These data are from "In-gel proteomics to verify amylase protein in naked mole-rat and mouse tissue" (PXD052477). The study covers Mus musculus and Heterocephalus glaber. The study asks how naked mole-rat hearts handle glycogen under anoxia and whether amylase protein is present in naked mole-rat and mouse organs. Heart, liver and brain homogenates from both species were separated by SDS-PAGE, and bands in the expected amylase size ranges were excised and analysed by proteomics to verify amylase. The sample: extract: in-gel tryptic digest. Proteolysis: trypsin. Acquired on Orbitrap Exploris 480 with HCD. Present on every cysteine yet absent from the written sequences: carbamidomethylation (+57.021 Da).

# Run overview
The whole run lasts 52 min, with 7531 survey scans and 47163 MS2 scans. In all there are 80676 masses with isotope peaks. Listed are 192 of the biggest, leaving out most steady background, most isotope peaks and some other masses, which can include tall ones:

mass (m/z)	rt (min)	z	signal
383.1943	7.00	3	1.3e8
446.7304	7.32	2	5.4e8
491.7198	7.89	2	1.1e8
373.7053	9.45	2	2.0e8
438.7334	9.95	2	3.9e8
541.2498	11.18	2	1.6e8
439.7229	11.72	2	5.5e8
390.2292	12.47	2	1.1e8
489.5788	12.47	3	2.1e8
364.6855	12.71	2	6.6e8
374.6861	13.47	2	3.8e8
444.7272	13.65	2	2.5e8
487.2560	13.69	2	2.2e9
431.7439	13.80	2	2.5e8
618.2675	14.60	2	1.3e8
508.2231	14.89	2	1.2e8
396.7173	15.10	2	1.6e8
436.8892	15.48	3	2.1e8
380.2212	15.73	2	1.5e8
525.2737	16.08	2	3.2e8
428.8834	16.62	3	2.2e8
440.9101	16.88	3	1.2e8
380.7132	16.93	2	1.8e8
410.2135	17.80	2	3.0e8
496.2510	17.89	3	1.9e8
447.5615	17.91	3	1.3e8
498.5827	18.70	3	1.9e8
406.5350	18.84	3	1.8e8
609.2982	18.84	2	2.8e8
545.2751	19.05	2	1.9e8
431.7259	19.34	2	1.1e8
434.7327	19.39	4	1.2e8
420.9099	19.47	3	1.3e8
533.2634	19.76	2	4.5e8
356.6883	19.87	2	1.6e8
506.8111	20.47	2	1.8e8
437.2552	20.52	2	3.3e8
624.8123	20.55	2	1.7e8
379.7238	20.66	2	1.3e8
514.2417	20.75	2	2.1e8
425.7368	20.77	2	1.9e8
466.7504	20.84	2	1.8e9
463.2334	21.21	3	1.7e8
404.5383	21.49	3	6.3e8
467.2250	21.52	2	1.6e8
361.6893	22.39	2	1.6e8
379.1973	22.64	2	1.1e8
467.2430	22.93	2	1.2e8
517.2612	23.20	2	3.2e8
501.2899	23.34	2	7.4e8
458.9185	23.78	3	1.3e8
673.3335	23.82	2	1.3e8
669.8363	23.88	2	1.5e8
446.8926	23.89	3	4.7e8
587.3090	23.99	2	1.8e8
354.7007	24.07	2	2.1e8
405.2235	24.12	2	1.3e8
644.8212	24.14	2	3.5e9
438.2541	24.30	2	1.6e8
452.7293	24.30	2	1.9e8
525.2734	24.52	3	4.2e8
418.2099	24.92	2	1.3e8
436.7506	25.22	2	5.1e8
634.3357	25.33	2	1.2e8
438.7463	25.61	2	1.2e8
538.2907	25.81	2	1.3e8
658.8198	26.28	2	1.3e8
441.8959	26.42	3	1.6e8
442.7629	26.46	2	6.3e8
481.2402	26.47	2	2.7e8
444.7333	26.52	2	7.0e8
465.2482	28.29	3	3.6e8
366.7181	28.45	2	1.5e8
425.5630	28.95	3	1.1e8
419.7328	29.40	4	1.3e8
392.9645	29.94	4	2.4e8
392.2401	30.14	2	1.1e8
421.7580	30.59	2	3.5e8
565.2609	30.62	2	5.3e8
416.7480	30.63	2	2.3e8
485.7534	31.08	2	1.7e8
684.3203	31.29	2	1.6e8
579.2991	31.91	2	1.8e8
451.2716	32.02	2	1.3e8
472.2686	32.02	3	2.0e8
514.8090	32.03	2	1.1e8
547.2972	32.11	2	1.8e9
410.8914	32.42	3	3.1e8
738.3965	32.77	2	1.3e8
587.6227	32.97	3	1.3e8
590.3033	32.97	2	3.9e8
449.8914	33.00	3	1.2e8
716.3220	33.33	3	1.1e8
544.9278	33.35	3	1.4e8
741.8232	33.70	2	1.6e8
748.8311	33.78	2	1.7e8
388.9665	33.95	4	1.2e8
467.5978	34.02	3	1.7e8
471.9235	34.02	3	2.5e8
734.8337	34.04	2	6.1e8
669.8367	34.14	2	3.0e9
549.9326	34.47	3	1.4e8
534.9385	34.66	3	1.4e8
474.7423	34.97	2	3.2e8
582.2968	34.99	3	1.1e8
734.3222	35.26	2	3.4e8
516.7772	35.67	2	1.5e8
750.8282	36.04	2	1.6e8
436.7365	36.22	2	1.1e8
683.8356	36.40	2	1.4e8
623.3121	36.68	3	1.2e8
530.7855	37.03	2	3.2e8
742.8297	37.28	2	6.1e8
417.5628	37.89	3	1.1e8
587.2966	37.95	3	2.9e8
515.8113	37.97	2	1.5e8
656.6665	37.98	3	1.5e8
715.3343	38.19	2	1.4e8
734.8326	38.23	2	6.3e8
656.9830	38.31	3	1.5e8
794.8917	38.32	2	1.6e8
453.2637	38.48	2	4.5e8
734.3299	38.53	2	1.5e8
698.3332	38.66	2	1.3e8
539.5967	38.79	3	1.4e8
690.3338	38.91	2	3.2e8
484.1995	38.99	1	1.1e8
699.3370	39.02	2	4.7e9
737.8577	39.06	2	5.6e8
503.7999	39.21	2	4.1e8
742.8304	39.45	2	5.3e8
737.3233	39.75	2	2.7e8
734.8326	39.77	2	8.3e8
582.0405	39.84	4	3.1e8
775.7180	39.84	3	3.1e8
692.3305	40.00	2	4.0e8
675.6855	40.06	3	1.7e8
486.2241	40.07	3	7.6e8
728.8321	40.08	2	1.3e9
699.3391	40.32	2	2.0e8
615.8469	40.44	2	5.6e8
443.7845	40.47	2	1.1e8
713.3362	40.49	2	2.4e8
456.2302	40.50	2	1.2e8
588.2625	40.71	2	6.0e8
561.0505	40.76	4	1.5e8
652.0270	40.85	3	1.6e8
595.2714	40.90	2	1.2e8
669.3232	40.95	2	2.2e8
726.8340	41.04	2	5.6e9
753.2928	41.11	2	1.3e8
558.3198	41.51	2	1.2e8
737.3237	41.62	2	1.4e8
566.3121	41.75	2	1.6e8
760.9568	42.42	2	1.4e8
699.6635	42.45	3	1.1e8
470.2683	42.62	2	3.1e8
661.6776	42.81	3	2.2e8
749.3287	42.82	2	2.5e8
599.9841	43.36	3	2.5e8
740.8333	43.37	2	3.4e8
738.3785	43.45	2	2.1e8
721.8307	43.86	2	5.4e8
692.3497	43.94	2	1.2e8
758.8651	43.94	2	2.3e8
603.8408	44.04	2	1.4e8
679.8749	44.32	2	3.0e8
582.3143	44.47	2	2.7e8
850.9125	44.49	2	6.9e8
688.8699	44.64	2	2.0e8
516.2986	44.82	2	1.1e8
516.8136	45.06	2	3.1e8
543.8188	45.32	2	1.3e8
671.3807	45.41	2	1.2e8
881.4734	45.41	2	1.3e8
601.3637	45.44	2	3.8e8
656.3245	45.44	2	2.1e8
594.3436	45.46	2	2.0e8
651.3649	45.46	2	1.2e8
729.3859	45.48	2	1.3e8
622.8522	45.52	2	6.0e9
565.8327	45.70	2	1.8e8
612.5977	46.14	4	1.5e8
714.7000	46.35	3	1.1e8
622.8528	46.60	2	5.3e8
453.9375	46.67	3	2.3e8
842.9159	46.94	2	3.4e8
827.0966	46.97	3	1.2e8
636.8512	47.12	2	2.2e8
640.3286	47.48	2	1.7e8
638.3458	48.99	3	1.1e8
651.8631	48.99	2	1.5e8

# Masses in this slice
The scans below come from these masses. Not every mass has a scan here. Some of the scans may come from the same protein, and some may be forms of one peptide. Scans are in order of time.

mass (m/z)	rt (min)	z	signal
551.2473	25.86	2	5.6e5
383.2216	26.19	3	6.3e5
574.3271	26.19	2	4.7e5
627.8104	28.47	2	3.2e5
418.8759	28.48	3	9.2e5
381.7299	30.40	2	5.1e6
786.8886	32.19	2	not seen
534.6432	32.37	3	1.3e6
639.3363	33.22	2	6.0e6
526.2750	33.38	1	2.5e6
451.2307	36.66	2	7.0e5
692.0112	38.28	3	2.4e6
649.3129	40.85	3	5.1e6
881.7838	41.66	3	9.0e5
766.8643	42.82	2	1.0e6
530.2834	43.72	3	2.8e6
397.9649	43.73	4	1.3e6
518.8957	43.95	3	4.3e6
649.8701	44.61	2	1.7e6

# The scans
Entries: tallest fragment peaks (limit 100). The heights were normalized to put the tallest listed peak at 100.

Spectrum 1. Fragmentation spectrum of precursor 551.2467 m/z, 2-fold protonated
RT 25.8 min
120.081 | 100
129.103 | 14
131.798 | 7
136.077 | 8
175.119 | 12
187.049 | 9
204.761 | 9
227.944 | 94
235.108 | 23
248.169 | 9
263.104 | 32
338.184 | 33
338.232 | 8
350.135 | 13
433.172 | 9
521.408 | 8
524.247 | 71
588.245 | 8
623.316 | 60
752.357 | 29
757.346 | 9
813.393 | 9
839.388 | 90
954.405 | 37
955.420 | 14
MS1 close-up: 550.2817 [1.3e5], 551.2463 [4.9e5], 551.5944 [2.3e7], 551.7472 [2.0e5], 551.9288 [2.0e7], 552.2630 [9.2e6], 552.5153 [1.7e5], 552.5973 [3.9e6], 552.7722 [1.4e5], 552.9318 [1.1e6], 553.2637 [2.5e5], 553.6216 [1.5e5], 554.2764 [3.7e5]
Possible peptides:
#1 FDSEVGEYR (prob. 99%)
Source protein: HLA class II histocompatibility antigen, DQ beta 1 chain (LOC101703821, A0AAX6P9W3, Heterocephalus glaber)
Peaks accounted for: imm(F) 120.081, imm(Y) 136.077, y1 175.119, a2 235.108, b2 263.104, y2 338.184, b3 350.135, y4 524.247, y5 623.316, y6 752.357, y7 839.388, y8 954.405

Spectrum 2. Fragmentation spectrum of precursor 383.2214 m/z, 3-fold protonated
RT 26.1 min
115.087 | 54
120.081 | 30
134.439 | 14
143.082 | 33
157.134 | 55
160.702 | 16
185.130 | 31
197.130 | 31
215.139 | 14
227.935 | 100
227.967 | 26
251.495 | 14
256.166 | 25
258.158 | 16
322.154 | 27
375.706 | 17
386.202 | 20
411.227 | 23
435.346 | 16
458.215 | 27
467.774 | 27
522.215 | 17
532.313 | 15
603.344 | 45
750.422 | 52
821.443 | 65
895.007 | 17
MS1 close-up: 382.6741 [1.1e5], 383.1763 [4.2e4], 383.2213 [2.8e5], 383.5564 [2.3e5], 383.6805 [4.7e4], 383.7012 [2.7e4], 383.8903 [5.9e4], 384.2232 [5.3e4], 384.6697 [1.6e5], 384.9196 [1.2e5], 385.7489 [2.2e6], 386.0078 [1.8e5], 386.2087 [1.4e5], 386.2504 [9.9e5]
Possible peptides:
#1 AAALAFAKEGAK (prob. 99%)
Source protein: Dehydrogenase/reductase SDR family member 6 (BDH2, A0A0P6J4Q0, Heterocephalus glaber)
Peaks accounted for: a2 115.087, imm(F) 120.081, b2 143.082, int AL-CO 157.134, int AL 185.130, int AAL 256.166, y7 2+ 375.706, y4-H2O 386.202, y8 2+ 411.227, y9 2+ 467.774, y5 532.313, y6 603.344, y7 750.422, y8 821.443

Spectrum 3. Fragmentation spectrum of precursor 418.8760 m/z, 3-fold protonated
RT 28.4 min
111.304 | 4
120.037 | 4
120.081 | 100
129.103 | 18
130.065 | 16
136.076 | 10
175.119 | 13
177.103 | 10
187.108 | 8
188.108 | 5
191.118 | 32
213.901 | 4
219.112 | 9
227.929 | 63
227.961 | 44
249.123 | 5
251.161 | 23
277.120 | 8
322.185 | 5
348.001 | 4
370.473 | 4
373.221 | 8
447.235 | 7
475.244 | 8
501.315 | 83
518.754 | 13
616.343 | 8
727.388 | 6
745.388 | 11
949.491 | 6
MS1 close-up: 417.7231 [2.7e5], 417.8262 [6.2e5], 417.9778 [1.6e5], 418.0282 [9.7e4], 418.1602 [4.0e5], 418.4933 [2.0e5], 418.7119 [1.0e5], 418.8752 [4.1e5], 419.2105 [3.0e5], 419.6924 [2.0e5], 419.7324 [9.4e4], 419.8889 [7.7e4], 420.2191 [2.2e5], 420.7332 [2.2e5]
Possible peptides:
#1 AFSGFEDPRTK (prob. 99%)
Source protein: Plectin (LOC101703656, A0AAX6S7T2, Heterocephalus glaber)
Peaks accounted for: imm(F) 120.081, y1-H2O 129.103, a2 191.118, b2 219.112, int FE-CO 249.123, y4 2+ 251.161, int FE 277.120, y8 2+ 475.244, y4 501.315, y9 2+ 518.754, y5 616.343, y6 745.388, y8 949.491

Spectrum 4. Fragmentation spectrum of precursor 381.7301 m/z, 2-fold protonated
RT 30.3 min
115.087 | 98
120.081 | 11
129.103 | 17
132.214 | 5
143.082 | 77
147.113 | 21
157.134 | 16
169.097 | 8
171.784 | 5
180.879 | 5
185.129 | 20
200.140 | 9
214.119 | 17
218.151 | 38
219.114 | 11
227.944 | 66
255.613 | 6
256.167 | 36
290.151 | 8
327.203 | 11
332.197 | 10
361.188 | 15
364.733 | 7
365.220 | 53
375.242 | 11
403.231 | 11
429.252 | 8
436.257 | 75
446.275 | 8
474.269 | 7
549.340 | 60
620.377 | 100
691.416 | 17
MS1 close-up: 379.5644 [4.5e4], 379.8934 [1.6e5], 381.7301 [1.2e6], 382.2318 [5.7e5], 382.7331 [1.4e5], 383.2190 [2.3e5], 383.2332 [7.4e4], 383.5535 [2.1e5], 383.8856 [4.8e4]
Compared with scan 2, the neutral mass is about 385.20 Da lighter. Recurring here: scan 2's b2. Moved by the same mass: scan 2's y5 to 147.113 (y1 here), y6 to 218.151 (y2 here), y7 to 365.220 (y3 here), y8 to 436.257 (y4 here).
Possible peptides:
#1 AAALAFAK (prob. 99%)
Source protein: Dehydrogenase/reductase SDR family member 6 (BDH2, A0A0P6J4Q0, Heterocephalus glaber)
Peaks accounted for: a2 115.087, imm(F) 120.081, y1-H2O 129.103, b2 143.082, y1 147.113, int AL-CO 157.134, int AL 185.129, y2-H2O 200.140, b3 214.119, y2 218.151, int AF 219.114, int AAL 256.167, int AFA 290.151, b4 327.203, int LAF 332.197, y3 365.220, y4 436.257, y5 549.340, y6 620.377, y7 691.416

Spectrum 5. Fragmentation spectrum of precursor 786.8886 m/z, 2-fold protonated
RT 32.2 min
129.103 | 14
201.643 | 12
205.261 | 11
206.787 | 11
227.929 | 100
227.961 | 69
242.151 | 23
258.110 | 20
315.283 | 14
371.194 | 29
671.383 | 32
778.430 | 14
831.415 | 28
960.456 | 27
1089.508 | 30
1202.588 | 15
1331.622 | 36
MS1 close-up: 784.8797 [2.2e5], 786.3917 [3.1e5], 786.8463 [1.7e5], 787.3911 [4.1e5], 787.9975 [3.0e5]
Possible peptides:
#1 LQELEECPGIQTR (prob. 99%)
Source protein: Dehydrogenase/reductase SDR family member 6 (BDH2, A0A0P6J4Q0, Heterocephalus glaber)
Peaks accounted for: b2 242.151, int QE 258.110, b3 371.194, y6 671.383, y7 831.415, y8 960.456, y9 1089.508, y10 1202.588, y11 1331.622

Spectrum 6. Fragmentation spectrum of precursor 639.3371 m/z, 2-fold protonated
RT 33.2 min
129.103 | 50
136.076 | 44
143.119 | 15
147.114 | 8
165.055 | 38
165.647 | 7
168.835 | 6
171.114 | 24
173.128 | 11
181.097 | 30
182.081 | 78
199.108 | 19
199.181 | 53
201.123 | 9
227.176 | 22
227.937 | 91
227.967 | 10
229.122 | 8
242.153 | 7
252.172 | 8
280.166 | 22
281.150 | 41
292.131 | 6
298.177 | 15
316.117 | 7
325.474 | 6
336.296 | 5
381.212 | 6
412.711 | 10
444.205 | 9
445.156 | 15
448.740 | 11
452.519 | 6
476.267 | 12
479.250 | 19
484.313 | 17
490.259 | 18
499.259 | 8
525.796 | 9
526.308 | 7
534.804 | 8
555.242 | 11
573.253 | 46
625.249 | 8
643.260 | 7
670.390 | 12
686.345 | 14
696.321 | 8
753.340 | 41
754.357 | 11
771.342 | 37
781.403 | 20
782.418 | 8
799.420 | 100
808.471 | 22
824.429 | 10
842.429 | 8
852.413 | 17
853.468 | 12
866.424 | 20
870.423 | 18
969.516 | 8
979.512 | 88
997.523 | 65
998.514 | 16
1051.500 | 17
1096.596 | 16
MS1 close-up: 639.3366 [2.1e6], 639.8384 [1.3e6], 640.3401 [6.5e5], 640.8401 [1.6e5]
Possible peptides:
#1 LLKEGEEPTVY (prob. 99%)
Source protein: Membrane-associated progesterone receptor component 1 (Pgrmc1, O55022, Mus musculus)
Peaks accounted for: imm(Y) 136.076, int PT-CO 171.114, int TV-CO 173.128, int PT-H2O 181.097, y1 182.081, int PT 199.108, a2 199.181, int TV 201.123, b2 227.176, int PTV-H2O 280.166, y2 281.150, int PTV 298.177, int EGE 316.117, int EGEE 445.156, b8 2+ 448.740, y4 479.250, b4 484.313, b9-H2O 2+ 490.259, b9 2+ 499.259, b7-H2O 781.403, b7 799.420, b9-H2O 979.512, b9 997.523, y9 1051.500, b10 1096.596

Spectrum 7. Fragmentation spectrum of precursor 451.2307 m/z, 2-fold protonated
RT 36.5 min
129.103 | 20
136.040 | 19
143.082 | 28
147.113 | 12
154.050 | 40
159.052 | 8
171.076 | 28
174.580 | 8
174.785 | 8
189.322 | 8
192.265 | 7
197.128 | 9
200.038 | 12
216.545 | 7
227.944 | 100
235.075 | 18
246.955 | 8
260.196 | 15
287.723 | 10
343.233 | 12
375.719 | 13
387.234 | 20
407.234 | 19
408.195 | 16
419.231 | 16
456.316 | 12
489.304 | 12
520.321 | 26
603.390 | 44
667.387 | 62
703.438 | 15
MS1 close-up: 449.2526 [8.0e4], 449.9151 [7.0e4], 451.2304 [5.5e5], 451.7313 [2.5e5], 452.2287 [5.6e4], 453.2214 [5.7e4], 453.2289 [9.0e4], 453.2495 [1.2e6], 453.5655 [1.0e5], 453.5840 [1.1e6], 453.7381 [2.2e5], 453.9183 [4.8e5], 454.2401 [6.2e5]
Possible peptides:
#1 SM[Oxidation]FLM[Oxidation]IK (prob. 99%)
Source protein: Dehydrogenase/reductase SDR family member 6 (BDH2, A0A0P6J4Q0, Heterocephalus glaber)
Peaks accounted for: y1-H2O 129.103, y1 147.113, b2-CH4SO 171.076, b2 235.075, y2 260.196, y3-CH4SO 343.233, y3 407.234, int M[Oxidation]FL 408.195, p-CH4SO 2+ 419.231, y4-CH4SO 456.316, y4 520.321, y5-CH4SO 603.390, y5 667.387

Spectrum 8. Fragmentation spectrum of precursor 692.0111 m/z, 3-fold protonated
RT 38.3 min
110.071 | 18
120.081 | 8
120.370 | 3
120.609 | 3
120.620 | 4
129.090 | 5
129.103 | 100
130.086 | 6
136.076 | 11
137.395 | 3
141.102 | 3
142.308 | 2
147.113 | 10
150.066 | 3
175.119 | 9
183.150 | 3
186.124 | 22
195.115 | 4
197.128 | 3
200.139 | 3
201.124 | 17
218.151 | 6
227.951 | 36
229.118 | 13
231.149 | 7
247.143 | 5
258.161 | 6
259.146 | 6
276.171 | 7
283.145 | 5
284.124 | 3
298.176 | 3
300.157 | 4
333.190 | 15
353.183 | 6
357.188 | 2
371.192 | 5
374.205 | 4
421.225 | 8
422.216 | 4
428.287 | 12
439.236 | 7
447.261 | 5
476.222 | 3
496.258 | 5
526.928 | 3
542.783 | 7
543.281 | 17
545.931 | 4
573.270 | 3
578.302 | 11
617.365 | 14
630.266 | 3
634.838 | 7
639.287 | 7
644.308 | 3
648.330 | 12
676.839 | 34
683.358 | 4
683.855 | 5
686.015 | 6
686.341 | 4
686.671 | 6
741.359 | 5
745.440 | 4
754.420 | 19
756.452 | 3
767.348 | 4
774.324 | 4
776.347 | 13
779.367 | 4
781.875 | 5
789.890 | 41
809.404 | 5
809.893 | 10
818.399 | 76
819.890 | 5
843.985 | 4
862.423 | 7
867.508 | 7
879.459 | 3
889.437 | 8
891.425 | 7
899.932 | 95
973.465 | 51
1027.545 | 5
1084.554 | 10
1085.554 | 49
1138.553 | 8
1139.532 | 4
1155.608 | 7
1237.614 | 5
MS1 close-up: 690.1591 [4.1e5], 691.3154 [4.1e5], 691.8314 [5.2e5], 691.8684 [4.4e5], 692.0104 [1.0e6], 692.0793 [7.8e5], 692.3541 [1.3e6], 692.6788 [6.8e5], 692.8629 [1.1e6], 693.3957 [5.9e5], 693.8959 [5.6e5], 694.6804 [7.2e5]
Possible peptides:
#1 KFYGPEGPYGVFAGRDASR (prob. 99%)
Source protein: Membrane-associated progesterone receptor component 1 (Pgrmc1, O55022, Mus musculus)
Peaks accounted for: imm(F) 120.081, imm(Y) 136.076, y1 175.119, int VF 247.143, b2-H2O 258.161, b2-NH3 259.146, b2 276.171, int GPE 284.124, y3 333.190, b3-H2O 421.225, b3 439.236, b4 496.258, y16 3+ 545.931, y6-NH3 644.308, y12 2+ 648.330, y13 2+ 676.839, p-H2O 3+ 686.015, p-NH3 3+ 686.341, p-NH3 3+ isotope 686.671, y14 2+ 741.359, b7 779.367, y15 2+ 789.890, y16-NH3 2+ 809.893, y16 2+ 818.399, y8-NH3 862.423, y17-NH3 2+ 891.425, y17 2+ 899.932, y18 2+ 973.465

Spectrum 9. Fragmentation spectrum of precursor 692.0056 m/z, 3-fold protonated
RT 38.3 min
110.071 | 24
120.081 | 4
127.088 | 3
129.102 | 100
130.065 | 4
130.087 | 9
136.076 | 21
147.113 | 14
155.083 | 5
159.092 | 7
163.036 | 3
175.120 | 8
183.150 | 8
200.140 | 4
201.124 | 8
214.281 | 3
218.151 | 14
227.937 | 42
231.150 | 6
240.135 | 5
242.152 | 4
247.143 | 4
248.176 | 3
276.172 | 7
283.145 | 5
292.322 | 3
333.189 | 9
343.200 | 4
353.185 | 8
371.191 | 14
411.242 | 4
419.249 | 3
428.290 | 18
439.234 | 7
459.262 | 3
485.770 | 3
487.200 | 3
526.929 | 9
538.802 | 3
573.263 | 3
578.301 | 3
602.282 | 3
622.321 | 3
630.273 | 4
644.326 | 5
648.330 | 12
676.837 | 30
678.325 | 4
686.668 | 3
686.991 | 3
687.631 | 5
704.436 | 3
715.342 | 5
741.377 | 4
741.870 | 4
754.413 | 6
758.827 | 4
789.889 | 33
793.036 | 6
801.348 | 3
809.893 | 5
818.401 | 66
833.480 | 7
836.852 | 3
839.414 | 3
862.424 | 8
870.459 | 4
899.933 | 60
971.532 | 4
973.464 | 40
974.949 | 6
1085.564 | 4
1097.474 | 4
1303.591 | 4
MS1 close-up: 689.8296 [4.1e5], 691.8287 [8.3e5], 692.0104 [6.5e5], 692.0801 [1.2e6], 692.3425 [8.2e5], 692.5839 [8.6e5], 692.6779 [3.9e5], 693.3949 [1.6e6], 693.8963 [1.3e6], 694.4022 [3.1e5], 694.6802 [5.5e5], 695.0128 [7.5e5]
Same precursor as scan 8 and at about the same time. Recurring here: that scan's y1, y3, y12 2+, y13 2+, y15 2+, y16 2+, y17 2+ and y18 2+.
Possible peptides:
#1 KFYGPEGPYGVFAGRDASR (prob. 90%)
Source protein: Membrane-associated progesterone receptor component 1 (Pgrmc1, O55022, Mus musculus)
Peaks accounted for: imm(F) 120.081, int GP-CO 127.088, imm(Y) 136.076, int GP 155.083, y1 175.120, int VF 247.143, a2 248.176, b2 276.172, y3 333.189, a3 411.242, b3 439.234, y12 2+ 648.330, y13 2+ 676.837, y15 2+ 789.889, y16-NH3 2+ 809.893, y16 2+ 818.401, y8-NH3 862.424, y17 2+ 899.933, y18 2+ 973.464

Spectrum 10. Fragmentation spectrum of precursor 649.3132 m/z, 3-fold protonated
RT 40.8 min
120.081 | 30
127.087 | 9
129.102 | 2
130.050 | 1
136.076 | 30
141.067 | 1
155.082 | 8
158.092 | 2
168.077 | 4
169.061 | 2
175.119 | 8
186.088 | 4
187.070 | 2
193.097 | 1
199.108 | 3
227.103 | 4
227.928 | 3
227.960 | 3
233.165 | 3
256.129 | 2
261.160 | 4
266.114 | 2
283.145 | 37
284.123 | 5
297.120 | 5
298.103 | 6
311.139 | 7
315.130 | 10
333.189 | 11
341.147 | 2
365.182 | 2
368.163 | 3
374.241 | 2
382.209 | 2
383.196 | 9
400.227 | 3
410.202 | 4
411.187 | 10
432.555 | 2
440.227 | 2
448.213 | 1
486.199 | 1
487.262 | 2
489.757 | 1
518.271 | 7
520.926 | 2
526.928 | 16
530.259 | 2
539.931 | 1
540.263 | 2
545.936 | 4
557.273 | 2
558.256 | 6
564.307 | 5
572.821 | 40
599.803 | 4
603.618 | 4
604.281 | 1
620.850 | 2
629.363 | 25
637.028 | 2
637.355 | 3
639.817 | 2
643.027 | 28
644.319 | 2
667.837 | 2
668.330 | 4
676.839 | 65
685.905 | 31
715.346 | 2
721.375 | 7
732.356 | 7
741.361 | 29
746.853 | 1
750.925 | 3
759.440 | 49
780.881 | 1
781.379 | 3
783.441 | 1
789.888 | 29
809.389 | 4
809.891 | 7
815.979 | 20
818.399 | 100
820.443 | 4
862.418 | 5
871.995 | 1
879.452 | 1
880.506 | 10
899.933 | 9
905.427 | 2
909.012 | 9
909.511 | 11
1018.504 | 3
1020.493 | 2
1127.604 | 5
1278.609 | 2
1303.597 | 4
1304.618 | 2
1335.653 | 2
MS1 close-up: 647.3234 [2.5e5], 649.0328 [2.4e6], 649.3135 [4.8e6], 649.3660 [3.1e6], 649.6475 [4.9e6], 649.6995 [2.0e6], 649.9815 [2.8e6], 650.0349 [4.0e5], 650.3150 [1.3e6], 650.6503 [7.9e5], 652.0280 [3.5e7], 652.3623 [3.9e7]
Relative to scan 9, the neutral mass is about 128.08 Da lighter. The peaks in common include that scan's y1, y3, y13 2+, y15 2+, y16 2+ and y17 2+.
Possible peptides:
#1 FYGPEGPYGVFAGRDASR (prob. 99%)
Source protein: Membrane-associated progesterone receptor component 1 (Pgrmc1, O55022, Mus musculus)
Peaks accounted for: imm(F) 120.081, int GP-CO 127.087, imm(Y) 136.076, int GP 155.082, y1-NH3 158.092, int EG-H2O 169.061, y1 175.119, int EG 187.070, int PE-CO 199.108, int PE 227.103, int GPE-H2O 266.114, a2 283.145, int GPE 284.123, b2 311.139, y3 333.189, int GPEG 341.147, b3 368.163, y8 2+ 440.227, y4 448.213, y9 2+ 489.757, y10 2+ 518.271, y15 3+ 526.928, y16 3+ 545.936, y11 2+ 599.803, y12-NH3 2+ 639.817, y13-H2O 2+ 667.837, y13-NH3 2+ 668.330, y13 2+ 676.839, y7-NH3 715.346, y14-H2O 2+ 732.356, y14 2+ 741.361, y15-H2O 2+ 780.881, y15-NH3 2+ 781.379, y15 2+ 789.888, y16-H2O 2+ 809.389, y16-NH3 2+ 809.891, y16 2+ 818.399, y8-NH3 862.418, y8 879.452, y17 2+ 899.933, y10-NH3 1018.504, y13-NH3 1335.653

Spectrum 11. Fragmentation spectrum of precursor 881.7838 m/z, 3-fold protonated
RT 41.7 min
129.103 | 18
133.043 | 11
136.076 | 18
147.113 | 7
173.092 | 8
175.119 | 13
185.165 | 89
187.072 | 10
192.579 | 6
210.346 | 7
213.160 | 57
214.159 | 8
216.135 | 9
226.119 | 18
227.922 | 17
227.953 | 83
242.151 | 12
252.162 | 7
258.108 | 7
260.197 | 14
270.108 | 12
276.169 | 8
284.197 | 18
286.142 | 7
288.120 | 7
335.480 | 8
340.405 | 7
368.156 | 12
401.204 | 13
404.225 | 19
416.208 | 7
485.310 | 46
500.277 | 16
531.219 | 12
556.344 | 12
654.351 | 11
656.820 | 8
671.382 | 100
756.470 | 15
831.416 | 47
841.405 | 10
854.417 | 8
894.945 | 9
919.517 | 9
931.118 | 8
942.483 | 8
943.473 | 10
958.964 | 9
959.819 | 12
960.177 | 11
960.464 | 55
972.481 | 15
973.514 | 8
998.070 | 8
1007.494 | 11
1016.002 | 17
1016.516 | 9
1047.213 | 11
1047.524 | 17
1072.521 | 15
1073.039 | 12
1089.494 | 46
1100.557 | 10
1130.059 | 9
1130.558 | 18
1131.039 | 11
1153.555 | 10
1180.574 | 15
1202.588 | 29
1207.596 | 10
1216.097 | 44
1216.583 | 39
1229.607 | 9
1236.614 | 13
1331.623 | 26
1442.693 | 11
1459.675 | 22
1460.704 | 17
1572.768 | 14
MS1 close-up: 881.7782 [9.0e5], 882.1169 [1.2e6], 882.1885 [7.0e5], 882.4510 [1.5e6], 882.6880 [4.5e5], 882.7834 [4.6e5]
Against scan 5, this peptide measures about 1070.57 Da heavier. Shared peaks include scan 5's y6, y7, y8, y9, y10 and y11.
Possible peptides:
#1 VIATDINESKLQELEECPGIQTR (prob. 99%)
Source protein: Dehydrogenase/reductase SDR family member 6 (BDH2, A0A0P6J4Q0, Heterocephalus glaber)
Peaks accounted for: imm(C(cam)) 133.043, int AT 173.092, y1 175.119, a2 185.165, b2 213.160, int SK 216.135, int LQ 242.151, int QE 258.108, int ATD-H2O 270.108, y2 276.169, b3 284.197, int ATD 288.120, int IATD 401.204, y3 404.225, y7 2+ 416.208, b5 500.277, y6-NH3 654.351, y6 671.382, y7 831.416, b9 943.473, y16 2+ 958.964, y8 960.464, y17-NH3 2+ 1007.494, y17 2+ 1016.002, y18 2+ 1072.521, y9 1089.494, y19 2+ 1130.059, y19 2+ isotope 1130.558, y20 2+ 1180.574, y10 1202.588, y21-NH3 2+ 1207.596, y21 2+ 1216.097, y11 1331.623, y12 1459.675, y13 1572.768

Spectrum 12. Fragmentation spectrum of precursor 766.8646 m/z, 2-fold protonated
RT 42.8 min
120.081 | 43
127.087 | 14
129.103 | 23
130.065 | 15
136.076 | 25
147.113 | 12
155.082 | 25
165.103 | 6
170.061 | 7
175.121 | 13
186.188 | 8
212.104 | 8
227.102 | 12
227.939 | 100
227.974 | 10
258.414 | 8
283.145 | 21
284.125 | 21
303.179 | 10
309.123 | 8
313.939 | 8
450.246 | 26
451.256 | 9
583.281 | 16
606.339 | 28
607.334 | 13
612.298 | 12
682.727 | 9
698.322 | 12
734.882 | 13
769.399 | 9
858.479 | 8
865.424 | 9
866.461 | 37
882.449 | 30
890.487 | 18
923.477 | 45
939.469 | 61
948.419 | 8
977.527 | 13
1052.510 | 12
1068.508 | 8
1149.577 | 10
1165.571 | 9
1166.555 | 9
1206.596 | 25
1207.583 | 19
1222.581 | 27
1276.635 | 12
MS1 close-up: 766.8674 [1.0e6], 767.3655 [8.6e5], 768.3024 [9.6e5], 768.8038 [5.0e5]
Possible peptides:
#1 FYGPEGP[Oxidation]YGVFAGR (prob. 65%)
#2 FYGP[Oxidation]EGPYGVFAGR (prob. 10%)
Positional isomers that this scan does not fully resolve.
Source protein: Membrane-associated progesterone receptor component 1 (Pgrmc1, O55022, Mus musculus), if the peptide is right
Peaks accounted for, assuming the first: imm(F) 120.081, imm(Y) 136.076, y1 175.121, a2 283.145, int GPE 284.125, y3 303.179, y4 450.246, y11 2+ 583.281, y6 606.339, y7 769.399, y8-NH3 865.424, y8 882.449, y9 939.469, y10 1068.508, y11 1165.571, y12 1222.581

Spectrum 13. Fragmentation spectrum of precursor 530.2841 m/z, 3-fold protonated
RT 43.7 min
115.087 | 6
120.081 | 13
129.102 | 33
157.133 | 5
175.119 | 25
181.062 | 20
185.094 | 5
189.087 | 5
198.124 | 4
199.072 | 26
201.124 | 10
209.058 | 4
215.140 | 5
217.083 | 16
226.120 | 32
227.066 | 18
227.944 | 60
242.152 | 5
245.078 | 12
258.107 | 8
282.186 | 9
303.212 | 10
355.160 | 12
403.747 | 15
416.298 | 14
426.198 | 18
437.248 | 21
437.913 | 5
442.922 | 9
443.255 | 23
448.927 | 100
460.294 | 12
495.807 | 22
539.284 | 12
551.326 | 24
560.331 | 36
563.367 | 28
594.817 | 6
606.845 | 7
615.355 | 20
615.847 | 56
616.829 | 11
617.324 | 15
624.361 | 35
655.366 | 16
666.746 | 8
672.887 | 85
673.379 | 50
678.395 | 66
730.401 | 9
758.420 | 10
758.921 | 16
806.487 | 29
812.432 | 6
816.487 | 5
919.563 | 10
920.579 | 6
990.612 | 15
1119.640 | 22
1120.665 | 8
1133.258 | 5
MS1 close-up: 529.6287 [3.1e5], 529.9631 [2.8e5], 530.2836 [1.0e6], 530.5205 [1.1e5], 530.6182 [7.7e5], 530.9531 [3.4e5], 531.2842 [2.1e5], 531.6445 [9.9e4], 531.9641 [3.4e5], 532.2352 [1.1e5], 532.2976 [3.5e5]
Possible peptides:
#1 EDPQEALKDFLKR (prob. 99%)
Source protein: Dehydrogenase/reductase SDR family member 6 (BDH2, A0A0P6J4Q0, Heterocephalus glaber)
Peaks accounted for: imm(F) 120.081, y1 175.119, int PQ-CO 198.124, a2 217.083, int PQ 226.120, b2-H2O 227.066, b2 245.078, int QE 258.107, y4 2+ 282.186, y2 303.212, int PQE 355.160, y6 2+ 403.747, y3 416.298, int PQEA 426.198, y11 3+ 448.927, y7 2+ 460.294, y8 2+ 495.807, int PQEAL 539.284, y9-H2O 2+ 551.326, y9 2+ 560.331, y4 563.367, y10-H2O 2+ 615.355, y10-NH3 2+ 615.847, y10 2+ 624.361, y11 2+ 672.887, y5 678.395, y12 2+ 730.401, y6 806.487, y7 919.563, y8 990.612, y9 1119.640

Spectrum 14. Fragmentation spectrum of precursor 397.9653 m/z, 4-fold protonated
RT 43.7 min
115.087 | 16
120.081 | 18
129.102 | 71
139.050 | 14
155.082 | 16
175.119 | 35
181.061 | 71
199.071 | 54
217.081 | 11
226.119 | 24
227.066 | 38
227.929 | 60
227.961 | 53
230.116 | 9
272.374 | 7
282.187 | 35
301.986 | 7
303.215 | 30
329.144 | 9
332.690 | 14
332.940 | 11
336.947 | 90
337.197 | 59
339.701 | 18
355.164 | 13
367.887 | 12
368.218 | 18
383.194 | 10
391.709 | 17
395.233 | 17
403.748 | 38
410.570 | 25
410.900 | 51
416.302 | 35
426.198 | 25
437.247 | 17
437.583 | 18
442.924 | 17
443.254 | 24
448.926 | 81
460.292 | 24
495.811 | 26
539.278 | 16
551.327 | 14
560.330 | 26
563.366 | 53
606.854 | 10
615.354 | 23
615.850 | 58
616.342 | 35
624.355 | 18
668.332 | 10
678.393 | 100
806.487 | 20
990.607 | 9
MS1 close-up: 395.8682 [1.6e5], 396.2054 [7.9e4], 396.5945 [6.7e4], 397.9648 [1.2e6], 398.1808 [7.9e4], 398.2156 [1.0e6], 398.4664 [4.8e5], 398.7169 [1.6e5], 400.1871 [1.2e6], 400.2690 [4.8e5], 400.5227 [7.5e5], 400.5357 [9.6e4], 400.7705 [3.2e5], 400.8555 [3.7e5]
The same neutral mass as scan 13, in a different charge state and at about the same time. Shared peaks include that scan's y6, y6 2+, y7 2+, y8, y8 2+, y9 2+, y10 2+ and y11 3+.
Possible peptides:
#1 EDPQEALKDFLKR (prob. 99%)
Source protein: Dehydrogenase/reductase SDR family member 6 (BDH2, A0A0P6J4Q0, Heterocephalus glaber)
Peaks accounted for: imm(F) 120.081, y1 175.119, a2 217.081, int PQ 226.119, b2-H2O 227.066, y4 2+ 282.187, y2 303.215, int QEA 329.144, y11 4+ 336.947, y11 4+ isotope 337.197, y5 2+ 339.701, int PQE 355.164, y6-NH3 2+ 395.233, y6 2+ 403.748, y3 416.302, int PQEA 426.198, y11 3+ 448.926, y7 2+ 460.292, y8 2+ 495.811, y9-H2O 2+ 551.327, y9 2+ 560.330, y4 563.366, y10-H2O 2+ 615.354, y10-NH3 2+ 615.850, y10 2+ 624.355, y5 678.393, y6 806.487, y8 990.607

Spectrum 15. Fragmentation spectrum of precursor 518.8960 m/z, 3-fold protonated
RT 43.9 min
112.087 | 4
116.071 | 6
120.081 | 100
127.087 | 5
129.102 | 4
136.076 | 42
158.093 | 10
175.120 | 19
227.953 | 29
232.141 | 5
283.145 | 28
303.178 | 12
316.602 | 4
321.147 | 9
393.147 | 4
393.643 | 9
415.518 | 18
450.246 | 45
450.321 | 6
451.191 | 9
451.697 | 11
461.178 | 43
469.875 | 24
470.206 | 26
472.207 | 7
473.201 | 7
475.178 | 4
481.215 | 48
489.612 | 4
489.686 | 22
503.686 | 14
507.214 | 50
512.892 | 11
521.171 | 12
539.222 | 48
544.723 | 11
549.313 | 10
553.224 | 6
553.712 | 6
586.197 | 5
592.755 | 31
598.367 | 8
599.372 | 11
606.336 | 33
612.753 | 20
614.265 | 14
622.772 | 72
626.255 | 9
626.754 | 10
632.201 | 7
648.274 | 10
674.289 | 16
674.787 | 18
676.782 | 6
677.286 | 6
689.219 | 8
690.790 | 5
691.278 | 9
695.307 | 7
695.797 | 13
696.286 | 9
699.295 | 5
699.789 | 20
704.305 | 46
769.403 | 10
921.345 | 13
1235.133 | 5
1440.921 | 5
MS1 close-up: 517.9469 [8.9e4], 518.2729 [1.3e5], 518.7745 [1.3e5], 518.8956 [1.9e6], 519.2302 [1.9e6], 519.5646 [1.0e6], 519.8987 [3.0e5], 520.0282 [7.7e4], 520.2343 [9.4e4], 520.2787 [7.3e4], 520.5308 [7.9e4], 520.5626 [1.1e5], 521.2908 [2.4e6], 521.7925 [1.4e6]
Relative to scan 10, this peptide measures about 391.25 Da lighter. The peaks in common include scan 10's y1. Shifted by that mass, divided by the ion's charge: that scan's y16 2+ to 622.772 (y12 2+ here), y16 3+ to 415.518 (y12 3+ here), y17 2+ to 704.305 (y13 2+ here).
Possible peptides:
#1 FYGPEGPYGVFAGR with a calcium ion in place of two protons (+37.947 Da) (unlocalised) (prob. 90%)
Source protein: Membrane-associated progesterone receptor component 1 (Pgrmc1, O55022, Mus musculus)
Peaks accounted for: imm(R-NH3) 112.087, imm(F) 120.081, imm(Y) 136.076, y1-NH3 158.093, y1 175.120, y2 232.141, a2 283.145, y3 303.178, y12 3+ 415.518, y4 450.246, y13 3+ 469.875, y13 3+ isotope 470.206, p-H2O 3+ 512.892, y5 549.313, y6 606.336, y12-NH3 2+ 614.265, y12 2+ 622.772, b5 632.201, b6 689.219, y13-H2O 2+ 695.307, y13-NH3 2+ 695.797, y13 2+ 704.305, y7 769.403

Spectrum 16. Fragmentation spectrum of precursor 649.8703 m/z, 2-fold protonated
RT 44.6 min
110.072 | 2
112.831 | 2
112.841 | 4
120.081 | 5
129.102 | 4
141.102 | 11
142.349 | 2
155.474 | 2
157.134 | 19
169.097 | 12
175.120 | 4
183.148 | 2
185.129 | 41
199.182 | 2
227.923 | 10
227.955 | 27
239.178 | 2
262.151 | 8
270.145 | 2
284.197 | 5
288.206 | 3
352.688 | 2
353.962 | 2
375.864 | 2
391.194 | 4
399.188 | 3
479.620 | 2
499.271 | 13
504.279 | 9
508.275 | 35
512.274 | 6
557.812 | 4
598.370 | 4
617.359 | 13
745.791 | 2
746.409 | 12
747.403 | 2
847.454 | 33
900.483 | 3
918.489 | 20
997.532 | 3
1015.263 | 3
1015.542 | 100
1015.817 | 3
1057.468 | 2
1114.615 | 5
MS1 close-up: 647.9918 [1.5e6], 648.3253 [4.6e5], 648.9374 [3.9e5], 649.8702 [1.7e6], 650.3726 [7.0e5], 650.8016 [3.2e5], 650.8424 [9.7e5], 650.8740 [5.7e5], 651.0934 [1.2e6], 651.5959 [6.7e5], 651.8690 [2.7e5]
Possible peptides:
#1 ALVPATELLESR (prob. 99%)
Source protein: Plectin (LOC101703656, A0AAX6S7T2, Heterocephalus glaber)
Peaks accounted for: int PA-CO 141.102, a2 157.134, int PA 169.097, y1 175.120, b2 185.129, y2 262.151, int PAT 270.145, b3 284.197, y3 391.194, int PATE 399.188, y9-H2O 2+ 499.271, y4 504.279, y9 2+ 508.275, int PATEL 512.274, y10 2+ 557.812, y5 617.359, y6 746.409, y7 847.454, y8-H2O 900.483, y8 918.489, y9-H2O 997.532, y9 1015.542, y10 1114.615

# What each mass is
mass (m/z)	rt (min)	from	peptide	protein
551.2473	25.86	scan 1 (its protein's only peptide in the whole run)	FDSEVGEYR	HLA class II histocompatibility antigen, DQ beta 1 chain (A0AAX6P9W3) (rests on one peptide)
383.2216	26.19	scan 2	AAALAFAKEGAK	BDH2
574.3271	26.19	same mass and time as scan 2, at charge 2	AAALAFAKEGAK	BDH2
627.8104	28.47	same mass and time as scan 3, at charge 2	AFSGFEDPRTK	Plectin (A0AAX6S7T2)
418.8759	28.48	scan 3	AFSGFEDPRTK	Plectin (A0AAX6S7T2)
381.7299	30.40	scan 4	AAALAFAK	BDH2
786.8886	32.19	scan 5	LQELEECPGIQTR	BDH2
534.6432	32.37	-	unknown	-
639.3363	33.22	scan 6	LLKEGEEPTVY	Pgrmc1
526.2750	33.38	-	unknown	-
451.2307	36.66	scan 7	SM[Oxidation]FLM[Oxidation]IK	BDH2
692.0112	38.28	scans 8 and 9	KFYGPEGPYGVFAGRDASR	Pgrmc1
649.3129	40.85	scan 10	FYGPEGPYGVFAGRDASR	Pgrmc1
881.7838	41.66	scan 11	VIATDINESKLQELEECPGIQTR	BDH2
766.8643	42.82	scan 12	FYGPEGP[Oxidation]YGVFAGR (uncertain)	Pgrmc1, if the peptide is right
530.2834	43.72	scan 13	EDPQEALKDFLKR	BDH2
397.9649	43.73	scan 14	EDPQEALKDFLKR	BDH2
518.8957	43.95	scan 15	FYGPEGPYGVFAGR and a calcium ion in place of two protons (+37.947 Da), position not fixed by the fragments	Pgrmc1
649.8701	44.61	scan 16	ALVPATELLESR	Plectin (A0AAX6S7T2)

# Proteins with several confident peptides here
- Scans 2, 4, 5, 7, 11, 13 and 14: 6 peptides of Dehydrogenase/reductase SDR family member 6 (BDH2, A0A0P6J4Q0, Heterocephalus glaber). These scans cover residues 21-55, 108-114 and 193-205 of its 245 residues.
- Scans 3 and 16: 2 peptides of Plectin (LOC101703656, A0AAX6S7T2, Heterocephalus glaber). These scans cover residues 3910-3921 and 5286-5296 of its 5478 residues.
- Scans 6, 8, 9, 10 and 15: 4 peptides of Membrane-associated progesterone receptor component 1 (Pgrmc1, O55022, Mus musculus). These scans cover residues 105-123 and 170-180 of its 195 residues. Scan 12 may belong here too.